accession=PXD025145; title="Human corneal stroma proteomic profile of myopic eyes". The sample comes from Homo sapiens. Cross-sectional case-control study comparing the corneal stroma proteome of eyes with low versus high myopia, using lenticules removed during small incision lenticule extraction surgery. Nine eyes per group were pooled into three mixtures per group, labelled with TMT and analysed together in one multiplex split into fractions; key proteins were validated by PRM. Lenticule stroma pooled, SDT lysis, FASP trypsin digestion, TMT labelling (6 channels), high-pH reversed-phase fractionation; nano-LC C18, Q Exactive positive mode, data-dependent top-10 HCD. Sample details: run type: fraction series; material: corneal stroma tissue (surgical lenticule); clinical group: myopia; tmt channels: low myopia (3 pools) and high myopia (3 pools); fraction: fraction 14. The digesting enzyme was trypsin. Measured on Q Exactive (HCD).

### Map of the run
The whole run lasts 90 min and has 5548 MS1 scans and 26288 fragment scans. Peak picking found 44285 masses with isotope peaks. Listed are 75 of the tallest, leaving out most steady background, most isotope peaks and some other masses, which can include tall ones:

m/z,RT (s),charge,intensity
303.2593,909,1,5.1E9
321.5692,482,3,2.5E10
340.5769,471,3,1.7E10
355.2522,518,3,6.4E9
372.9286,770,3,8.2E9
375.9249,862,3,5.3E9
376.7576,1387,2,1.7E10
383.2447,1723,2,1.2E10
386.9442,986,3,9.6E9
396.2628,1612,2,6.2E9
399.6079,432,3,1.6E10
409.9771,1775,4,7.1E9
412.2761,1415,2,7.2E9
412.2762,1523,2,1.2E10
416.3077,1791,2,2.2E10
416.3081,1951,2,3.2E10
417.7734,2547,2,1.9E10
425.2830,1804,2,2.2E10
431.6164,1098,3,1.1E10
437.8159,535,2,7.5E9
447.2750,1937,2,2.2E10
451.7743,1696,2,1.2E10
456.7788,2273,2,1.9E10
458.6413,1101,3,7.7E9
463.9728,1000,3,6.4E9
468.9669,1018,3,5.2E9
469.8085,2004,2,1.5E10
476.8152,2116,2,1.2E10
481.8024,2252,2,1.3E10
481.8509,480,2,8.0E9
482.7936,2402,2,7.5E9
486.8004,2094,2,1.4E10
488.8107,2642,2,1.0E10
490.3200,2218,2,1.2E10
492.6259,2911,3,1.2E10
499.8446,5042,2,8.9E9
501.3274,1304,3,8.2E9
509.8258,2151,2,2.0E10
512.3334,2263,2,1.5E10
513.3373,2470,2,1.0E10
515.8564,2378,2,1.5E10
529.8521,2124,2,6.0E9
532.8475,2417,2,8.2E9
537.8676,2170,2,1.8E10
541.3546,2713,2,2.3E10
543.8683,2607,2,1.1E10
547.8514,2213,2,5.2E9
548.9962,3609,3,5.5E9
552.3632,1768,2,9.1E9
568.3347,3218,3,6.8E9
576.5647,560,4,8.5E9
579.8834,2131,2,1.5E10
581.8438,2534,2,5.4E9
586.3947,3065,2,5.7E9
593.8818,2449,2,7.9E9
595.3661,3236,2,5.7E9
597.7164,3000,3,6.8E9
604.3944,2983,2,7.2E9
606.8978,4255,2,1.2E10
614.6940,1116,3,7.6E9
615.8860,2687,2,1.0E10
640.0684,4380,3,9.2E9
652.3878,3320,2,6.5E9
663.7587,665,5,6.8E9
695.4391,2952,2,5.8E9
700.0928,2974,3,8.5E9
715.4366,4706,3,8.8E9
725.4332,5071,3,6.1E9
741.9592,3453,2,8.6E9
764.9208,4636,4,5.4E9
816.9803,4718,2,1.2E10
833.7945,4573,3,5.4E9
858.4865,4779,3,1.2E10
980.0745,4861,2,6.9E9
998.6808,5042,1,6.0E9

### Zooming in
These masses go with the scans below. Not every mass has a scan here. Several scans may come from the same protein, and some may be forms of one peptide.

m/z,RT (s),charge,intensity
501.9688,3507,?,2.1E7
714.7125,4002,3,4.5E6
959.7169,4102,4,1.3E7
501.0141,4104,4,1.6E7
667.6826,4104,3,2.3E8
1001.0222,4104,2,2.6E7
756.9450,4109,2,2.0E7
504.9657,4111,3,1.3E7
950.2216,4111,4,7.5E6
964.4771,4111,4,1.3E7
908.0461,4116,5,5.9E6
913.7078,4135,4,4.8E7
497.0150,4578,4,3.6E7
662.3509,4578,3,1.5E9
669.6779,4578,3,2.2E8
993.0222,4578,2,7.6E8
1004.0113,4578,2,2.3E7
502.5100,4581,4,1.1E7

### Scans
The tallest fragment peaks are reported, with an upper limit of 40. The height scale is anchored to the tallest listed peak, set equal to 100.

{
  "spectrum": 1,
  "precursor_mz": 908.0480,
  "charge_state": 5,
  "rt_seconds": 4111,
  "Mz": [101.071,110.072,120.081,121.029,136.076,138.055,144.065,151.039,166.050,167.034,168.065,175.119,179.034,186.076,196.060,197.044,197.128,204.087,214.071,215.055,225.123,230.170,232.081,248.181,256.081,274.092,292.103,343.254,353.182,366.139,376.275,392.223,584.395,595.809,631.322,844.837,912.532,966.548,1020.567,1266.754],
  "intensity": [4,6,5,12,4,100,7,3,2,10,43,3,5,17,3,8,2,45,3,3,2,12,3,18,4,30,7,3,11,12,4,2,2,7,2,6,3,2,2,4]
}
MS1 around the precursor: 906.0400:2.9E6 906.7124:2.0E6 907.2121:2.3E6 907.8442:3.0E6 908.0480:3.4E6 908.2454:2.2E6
Top hit: unknown

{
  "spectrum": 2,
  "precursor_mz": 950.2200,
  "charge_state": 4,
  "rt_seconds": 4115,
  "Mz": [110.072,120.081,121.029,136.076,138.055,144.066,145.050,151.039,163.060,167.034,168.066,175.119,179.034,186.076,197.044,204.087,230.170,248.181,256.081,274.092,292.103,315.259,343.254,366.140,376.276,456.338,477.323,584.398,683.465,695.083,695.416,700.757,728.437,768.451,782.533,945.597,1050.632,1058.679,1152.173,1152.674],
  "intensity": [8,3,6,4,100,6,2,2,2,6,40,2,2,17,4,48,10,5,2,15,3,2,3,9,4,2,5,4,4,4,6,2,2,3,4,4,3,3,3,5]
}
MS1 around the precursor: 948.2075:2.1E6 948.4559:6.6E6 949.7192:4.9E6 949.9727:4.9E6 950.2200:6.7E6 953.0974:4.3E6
Top hit: [+229.1629]-LLQVVYLHSNNITK[+229.1629], glycosylated (about 1696 Da of glycan, composition uncertain), taking the precursor as the M+2 isotope peak (probable, 90%)
Annotation:
376.276: y1
477.323: y2
343.254: b1
456.338: b2
584.398: b3
683.465: b4
782.533: b5
945.597: b6
1058.679: b7
315.259: a1
138.055: HexNAc fragment oxonium
144.066: HexNAc fragment oxonium
168.066: HexNAc-2H2O oxonium
186.076: HexNAc-H2O oxonium
204.087: HexNAc oxonium
366.140: HexHexNAc oxonium
700.757: Y0³⁺
768.451: Y1³⁺
1050.632: Y0²⁺
1152.173: Y1²⁺
110.072: Imm-H
136.076: Imm-Y
230.170: tag ion
1152.674: Y1²⁺ isotope

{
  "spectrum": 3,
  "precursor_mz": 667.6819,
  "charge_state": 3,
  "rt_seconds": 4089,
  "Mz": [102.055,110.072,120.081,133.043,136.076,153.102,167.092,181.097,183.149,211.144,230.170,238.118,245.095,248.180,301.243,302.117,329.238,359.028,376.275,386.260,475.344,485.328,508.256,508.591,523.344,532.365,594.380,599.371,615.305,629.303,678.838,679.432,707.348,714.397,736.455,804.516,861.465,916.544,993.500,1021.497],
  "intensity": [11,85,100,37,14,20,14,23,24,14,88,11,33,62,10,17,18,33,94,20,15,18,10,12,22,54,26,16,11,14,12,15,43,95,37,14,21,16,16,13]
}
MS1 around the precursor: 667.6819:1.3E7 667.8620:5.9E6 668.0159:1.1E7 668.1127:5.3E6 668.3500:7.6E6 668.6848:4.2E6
Top hit: [+229.1629]-VGVNDFC[+57.0215]PM[+15.9949]GFGVK[+229.1629] (confident, 99%)
Annotation:
376.275: y1
475.344: y2
532.365: y3
679.432: y4
736.455: y5
329.238: b1
386.260: b2
485.328: b3
599.371: b4
714.397: b5
861.465: b6
1021.497: b7
916.544: y7-CH4SO
301.243: a1
993.500: a7
245.095: int PM[+15.9949]
302.117: int PM[+15.9949]G
120.081: Imm-F
133.043: Imm-C(cam)
230.170: tag ion

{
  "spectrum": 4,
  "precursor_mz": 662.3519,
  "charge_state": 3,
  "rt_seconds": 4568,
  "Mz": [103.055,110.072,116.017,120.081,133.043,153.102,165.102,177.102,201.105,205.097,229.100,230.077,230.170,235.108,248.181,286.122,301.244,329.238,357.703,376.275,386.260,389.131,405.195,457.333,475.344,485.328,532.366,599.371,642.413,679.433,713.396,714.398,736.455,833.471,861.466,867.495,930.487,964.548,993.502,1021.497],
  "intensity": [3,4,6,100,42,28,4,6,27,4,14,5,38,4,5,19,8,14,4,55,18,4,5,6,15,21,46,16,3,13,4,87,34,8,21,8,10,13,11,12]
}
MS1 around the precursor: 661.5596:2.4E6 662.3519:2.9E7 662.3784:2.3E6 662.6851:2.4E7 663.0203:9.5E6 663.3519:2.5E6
Relative to scan 3, the neutral mass is about 15.99 Da lighter. Recurring here: that scan's b5, b6, b7, y1, y2, y3, y4 and y5.
Top hit: [+229.1629]-VGVNDFC[+57.0215]PMGFGVK[+229.1629] (confident, 99%)
Annotation:
376.275: y1
475.344: y2
532.366: y3
679.433: y4
736.455: y5
867.495: y6
964.548: y7
329.238: b1
386.260: b2
485.328: b3
599.371: b4
714.398: b5
861.466: b6
1021.497: b7
301.244: a1
457.333: a3
833.471: a6
993.502: a7
177.102: int GF-CO
201.105: int PM-CO
205.097: int GF
229.100: int PM
230.077: int ND
286.122: int PMG
389.131: int C[+57.0215]PM
120.081: Imm-F
133.043: Imm-C(cam)
230.170: tag ion

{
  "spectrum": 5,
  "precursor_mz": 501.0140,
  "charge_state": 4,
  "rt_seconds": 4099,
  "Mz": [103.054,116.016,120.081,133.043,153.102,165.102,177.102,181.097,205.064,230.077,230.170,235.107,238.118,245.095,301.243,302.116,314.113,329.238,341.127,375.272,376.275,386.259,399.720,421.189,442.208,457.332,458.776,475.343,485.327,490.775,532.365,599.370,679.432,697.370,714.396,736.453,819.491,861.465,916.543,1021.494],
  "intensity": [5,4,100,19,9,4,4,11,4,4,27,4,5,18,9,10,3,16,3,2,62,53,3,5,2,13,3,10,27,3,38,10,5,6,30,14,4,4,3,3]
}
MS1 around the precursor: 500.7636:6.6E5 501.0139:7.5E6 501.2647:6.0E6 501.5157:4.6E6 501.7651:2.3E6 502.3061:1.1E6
The same neutral mass as scan 3, in a different charge state and at about the same time. Recurring here: scan 3's b5, b6, b7, y1, y2, y3, y4 and y5.
Top hit: [+229.1629]-VGVNDFC[+57.0215]PM[+15.9949]GFGVK[+229.1629] (confident, 99%)
Annotation:
376.275: y1
475.343: y2
532.365: y3
679.432: y4
736.453: y5
490.775: y7²⁺
329.238: b1
386.259: b2
485.327: b3
599.370: b4
714.396: b5
861.465: b6
1021.494: b7
819.491: y6-CH4SO
916.543: y7-CH4SO
458.776: y7-CH4SO²⁺
697.370: b5-NH3
301.243: a1
457.332: a3
205.064: int M[+15.9949]G
230.077: int ND
245.095: int PM[+15.9949]
302.116: int PM[+15.9949]G
120.081: Imm-F
133.043: Imm-C(cam)
230.170: tag ion

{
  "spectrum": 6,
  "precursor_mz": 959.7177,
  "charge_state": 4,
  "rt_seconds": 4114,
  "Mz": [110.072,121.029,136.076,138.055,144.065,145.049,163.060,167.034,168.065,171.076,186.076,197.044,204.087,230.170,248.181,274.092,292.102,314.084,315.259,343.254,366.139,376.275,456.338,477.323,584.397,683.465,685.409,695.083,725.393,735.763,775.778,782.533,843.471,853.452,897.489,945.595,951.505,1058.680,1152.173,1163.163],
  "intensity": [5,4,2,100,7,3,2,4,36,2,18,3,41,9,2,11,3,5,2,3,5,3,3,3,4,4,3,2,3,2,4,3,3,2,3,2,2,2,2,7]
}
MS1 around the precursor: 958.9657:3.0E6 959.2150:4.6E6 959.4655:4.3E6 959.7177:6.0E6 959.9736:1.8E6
Top hit: no confident match

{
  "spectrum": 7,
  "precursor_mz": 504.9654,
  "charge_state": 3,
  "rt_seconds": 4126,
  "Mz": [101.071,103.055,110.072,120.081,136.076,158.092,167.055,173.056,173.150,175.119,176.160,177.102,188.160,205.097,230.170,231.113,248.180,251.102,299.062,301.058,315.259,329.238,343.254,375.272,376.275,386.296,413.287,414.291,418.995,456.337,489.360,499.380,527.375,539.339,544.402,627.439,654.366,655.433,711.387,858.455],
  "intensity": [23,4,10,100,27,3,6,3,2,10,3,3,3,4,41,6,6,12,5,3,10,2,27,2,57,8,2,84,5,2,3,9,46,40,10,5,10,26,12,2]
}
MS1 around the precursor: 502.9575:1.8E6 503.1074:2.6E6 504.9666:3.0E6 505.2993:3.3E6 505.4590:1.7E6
Top hit: [+229.1629]-LAIQFGN[+0.9840]YK[+229.1629] (confident, 99%)
Annotation:
376.275: y1
539.339: y2
654.366: y3
711.387: y4
858.455: y5
343.254: b1
414.291: b2
527.375: b3
655.433: b4
315.259: a1
386.296: a2
499.380: a3
627.439: a4
173.056: int GN[+0.9840]
177.102: int FG-CO
205.097: int FG
101.071: Imm-Q
120.081: Imm-F
136.076: Imm-Y
230.170: tag ion

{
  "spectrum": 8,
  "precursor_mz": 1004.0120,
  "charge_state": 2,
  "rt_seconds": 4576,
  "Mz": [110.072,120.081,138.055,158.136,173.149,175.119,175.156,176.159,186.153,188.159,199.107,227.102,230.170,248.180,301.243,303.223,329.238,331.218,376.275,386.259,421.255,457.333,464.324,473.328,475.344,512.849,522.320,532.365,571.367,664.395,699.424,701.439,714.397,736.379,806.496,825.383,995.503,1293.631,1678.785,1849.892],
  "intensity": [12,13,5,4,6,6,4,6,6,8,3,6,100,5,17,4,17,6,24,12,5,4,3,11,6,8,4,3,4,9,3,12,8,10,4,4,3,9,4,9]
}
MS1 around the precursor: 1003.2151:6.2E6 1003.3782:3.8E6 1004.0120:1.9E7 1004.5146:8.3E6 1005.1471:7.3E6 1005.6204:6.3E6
Top hit: [+229.1629]-VGVNDFC[+57.0215]PMGFGVK[+229.1629], carrying a sodium ion in place of a proton (+21.982 Da) at an undetermined site (possible, 40%); alternatively none of these (possible, 60%)
Annotation:
376.275: y1
475.344: y2
532.365: y3
1678.785: y13
329.238: b1
386.259: b2
736.379: b5
301.243: a1
457.333: a3
995.503: p-NH3²⁺
120.081: Imm-F
230.170: tag ion

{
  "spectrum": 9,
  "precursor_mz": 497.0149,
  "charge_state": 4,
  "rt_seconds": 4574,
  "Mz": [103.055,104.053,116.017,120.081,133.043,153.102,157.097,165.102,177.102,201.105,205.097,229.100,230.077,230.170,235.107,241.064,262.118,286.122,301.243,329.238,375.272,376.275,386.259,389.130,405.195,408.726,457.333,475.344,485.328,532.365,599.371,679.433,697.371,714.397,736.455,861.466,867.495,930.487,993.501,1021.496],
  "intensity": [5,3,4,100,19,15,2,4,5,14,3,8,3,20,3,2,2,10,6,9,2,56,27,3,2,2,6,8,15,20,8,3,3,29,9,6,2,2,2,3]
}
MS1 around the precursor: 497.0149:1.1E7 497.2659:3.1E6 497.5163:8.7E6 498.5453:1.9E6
The same neutral mass as scan 4, at another charge and at about the same time. Shared peaks include scan 4's b6, b7, y1, y2, y3, y4, y5 and y6.
Top hit: [+229.1629]-VGVNDFC[+57.0215]PMGFGVK[+229.1629] (confident, 99%)
Annotation:
376.275: y1
475.344: y2
532.365: y3
679.433: y4
736.455: y5
867.495: y6
329.238: b1
386.259: b2
485.328: b3
599.371: b4
714.397: b5
861.466: b6
1021.496: b7
697.371: b5-NH3
301.243: a1
457.333: a3
993.501: a7
157.097: int GV
177.102: int GF-CO
201.105: int PM-CO
205.097: int GF
229.100: int PM
230.077: int ND
262.118: int GFG
286.122: int PMG
389.130: int C[+57.0215]PM
104.053: Imm-M
120.081: Imm-F
133.043: Imm-C(cam)
230.170: tag ion

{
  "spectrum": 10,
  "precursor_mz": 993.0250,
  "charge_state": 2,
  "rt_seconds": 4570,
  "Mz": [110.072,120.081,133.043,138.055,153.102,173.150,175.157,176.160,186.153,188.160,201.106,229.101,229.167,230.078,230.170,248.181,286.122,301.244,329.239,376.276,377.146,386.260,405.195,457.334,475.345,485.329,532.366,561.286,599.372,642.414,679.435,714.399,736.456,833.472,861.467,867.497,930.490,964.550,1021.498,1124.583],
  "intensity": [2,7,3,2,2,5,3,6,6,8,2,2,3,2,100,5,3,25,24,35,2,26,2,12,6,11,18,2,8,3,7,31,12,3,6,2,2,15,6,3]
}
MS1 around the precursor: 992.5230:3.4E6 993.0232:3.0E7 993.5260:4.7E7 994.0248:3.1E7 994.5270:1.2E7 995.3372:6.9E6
Same neutral mass as scan 4, in a different charge state and at about the same time. Recurring here: that scan's b7, y1, y2, y3, y4, y5, y6 and y7.
Top hit: [+229.1629]-VGVNDFC[+57.0215]PMGFGVK[+229.1629] (confident, 99%)
Annotation:
376.276: y1
475.345: y2
532.366: y3
679.435: y4
736.456: y5
867.497: y6
964.550: y7
1124.583: y8
329.239: b1
386.260: b2
485.329: b3
599.372: b4
714.399: b5
861.467: b6
1021.498: b7
301.244: a1
457.334: a3
833.472: a6
201.106: int PM-CO
229.101: int PM
230.078: int ND
286.122: int PMG
377.146: int NDF
120.081: Imm-F
133.043: Imm-C(cam)
230.170: tag ion

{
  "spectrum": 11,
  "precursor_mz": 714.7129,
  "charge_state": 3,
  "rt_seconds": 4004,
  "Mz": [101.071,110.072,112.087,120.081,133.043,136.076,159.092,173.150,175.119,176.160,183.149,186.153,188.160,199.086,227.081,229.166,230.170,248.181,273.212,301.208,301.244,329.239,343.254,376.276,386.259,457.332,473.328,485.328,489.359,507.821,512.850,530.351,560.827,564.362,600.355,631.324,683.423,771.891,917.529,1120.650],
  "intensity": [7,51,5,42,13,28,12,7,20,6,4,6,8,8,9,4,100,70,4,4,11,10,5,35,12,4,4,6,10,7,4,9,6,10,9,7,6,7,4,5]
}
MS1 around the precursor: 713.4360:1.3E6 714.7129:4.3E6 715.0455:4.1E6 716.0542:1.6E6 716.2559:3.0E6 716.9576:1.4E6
Compared with scan 10, the neutral mass is about 157.08 Da heavier. Recurring here: scan 10's b1, b2 and b3.
Top hit: [+229.1629]-VGVN[+0.9840]DFC[+57.0215]PMGFGVK[+229.1629]R (likely, 70%); alternatively none of these (unlikely, 30%)
Annotation:
175.119: y1
1120.650: y8
560.827: y8²⁺
771.891: y11²⁺
329.239: b1
386.259: b2
485.328: b3
600.355: b4
301.244: a1
457.332: a3
112.087: Imm-R-NH3
120.081: Imm-F
133.043: Imm-C(cam)
230.170: tag ion

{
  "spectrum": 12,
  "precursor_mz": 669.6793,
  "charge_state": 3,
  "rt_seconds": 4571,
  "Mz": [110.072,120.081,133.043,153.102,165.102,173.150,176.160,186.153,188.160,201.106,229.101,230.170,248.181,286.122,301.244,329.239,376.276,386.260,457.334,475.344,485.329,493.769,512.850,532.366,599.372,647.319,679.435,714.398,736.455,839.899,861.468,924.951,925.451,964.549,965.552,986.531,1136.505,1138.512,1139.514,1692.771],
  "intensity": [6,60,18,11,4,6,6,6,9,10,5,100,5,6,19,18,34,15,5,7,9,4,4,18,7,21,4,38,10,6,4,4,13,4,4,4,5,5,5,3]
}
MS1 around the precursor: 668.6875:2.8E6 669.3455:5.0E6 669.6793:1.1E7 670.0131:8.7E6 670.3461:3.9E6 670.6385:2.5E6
Top hit: unknown

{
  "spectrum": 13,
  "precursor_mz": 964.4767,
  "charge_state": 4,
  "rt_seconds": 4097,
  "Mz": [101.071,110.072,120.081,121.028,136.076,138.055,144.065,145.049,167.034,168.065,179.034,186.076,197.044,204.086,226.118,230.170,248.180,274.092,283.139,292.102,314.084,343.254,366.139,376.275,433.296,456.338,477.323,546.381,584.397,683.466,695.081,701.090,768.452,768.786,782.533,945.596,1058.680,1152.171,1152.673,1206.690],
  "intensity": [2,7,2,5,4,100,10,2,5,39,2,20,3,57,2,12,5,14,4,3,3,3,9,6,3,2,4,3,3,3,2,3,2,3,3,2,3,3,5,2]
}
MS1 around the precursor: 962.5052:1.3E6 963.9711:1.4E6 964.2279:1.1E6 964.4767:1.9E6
Top hit: no peptide assigned

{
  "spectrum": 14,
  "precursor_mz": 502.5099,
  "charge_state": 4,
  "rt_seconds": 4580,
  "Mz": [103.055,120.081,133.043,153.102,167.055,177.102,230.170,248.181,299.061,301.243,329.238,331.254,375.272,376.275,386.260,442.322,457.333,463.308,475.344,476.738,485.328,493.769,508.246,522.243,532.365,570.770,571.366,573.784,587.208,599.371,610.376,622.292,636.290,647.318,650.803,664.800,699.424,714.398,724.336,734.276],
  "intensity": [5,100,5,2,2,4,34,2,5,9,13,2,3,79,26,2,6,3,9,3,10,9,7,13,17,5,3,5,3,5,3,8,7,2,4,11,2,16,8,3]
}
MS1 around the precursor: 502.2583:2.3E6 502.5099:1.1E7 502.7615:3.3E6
Top hit: no confident match

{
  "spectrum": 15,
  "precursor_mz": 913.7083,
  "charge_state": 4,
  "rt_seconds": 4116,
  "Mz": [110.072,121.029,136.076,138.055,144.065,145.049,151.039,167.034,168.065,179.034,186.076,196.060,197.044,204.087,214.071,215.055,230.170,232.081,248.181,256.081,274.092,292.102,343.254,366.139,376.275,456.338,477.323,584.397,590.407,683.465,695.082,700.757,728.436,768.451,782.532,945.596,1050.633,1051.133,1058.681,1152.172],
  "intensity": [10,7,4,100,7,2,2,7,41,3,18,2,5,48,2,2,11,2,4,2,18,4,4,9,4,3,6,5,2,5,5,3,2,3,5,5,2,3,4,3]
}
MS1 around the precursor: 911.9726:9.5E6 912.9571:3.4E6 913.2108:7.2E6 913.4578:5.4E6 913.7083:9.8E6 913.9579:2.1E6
Top hit: [+229.1629]-LLQVVYLHSNNITK[+229.1629] plus an N-glycan near 1550 Da; its composition is open, taking the precursor as the M+2 isotope peak (probable, 90%)
Annotation:
376.275: y1
477.323: y2
590.407: y3
343.254: b1
456.338: b2
584.397: b3
683.465: b4
782.532: b5
945.596: b6
1058.681: b7
138.055: HexNAc fragment oxonium
144.065: HexNAc fragment oxonium
168.065: HexNAc-2H2O oxonium
186.076: HexNAc-H2O oxonium
204.087: HexNAc oxonium
366.139: HexHexNAc oxonium
700.757: Y0³⁺
768.451: Y1³⁺
1050.633: Y0²⁺
1152.172: Y1²⁺
110.072: Imm-H
136.076: Imm-Y
230.170: tag ion
1051.133: Y0²⁺ isotope

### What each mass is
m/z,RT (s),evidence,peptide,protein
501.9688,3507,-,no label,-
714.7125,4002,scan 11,[+229.1629]-VGVN[+0.9840]DFC[+57.0215]PMGFGVK[+229.1629]R (uncertain),"BGN, if the peptide is right"
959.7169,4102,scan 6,no label,-
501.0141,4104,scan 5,[+229.1629]-VGVNDFC[+57.0215]PM[+15.9949]GFGVK[+229.1629],BGN
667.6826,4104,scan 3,[+229.1629]-VGVNDFC[+57.0215]PM[+15.9949]GFGVK[+229.1629],BGN
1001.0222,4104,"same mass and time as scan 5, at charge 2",[+229.1629]-VGVNDFC[+57.0215]PM[+15.9949]GFGVK[+229.1629],BGN
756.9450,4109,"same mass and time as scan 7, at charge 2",[+229.1629]-LAIQFGN[+0.9840]YK[+229.1629],BGN
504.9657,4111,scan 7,[+229.1629]-LAIQFGN[+0.9840]YK[+229.1629],BGN
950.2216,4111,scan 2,"[+229.1629]-LLQVVYLHSNNITK[+229.1629] carrying about 1696 Da of N-glycan of unsettled composition, taking the precursor as the M+2 isotope peak",BGN
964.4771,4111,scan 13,no label,-
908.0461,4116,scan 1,no label,-
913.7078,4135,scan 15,"[+229.1629]-LLQVVYLHSNNITK[+229.1629] carrying about 1550 Da of N-glycan of unsettled composition, taking the precursor as the M+2 isotope peak",BGN
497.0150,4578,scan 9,[+229.1629]-VGVNDFC[+57.0215]PMGFGVK[+229.1629],BGN
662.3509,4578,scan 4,[+229.1629]-VGVNDFC[+57.0215]PMGFGVK[+229.1629],BGN
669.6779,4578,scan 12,no label,-
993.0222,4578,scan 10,[+229.1629]-VGVNDFC[+57.0215]PMGFGVK[+229.1629],BGN
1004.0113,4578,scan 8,"[+229.1629]-VGVNDFC[+57.0215]PMGFGVK[+229.1629] plus a sodium ion in place of a proton (+21.982 Da), site not determined (only a guess)","BGN, if the peptide is right"
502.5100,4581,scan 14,no label,-

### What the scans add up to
- Scans 2, 3, 4, 5, 7, 9, 10 and 15: 3 peptides of Biglycan (BGN, P21810). These scans cover residues 301-328 and 359-367 of its 368 residues. Scans 8 and 11 may belong here too.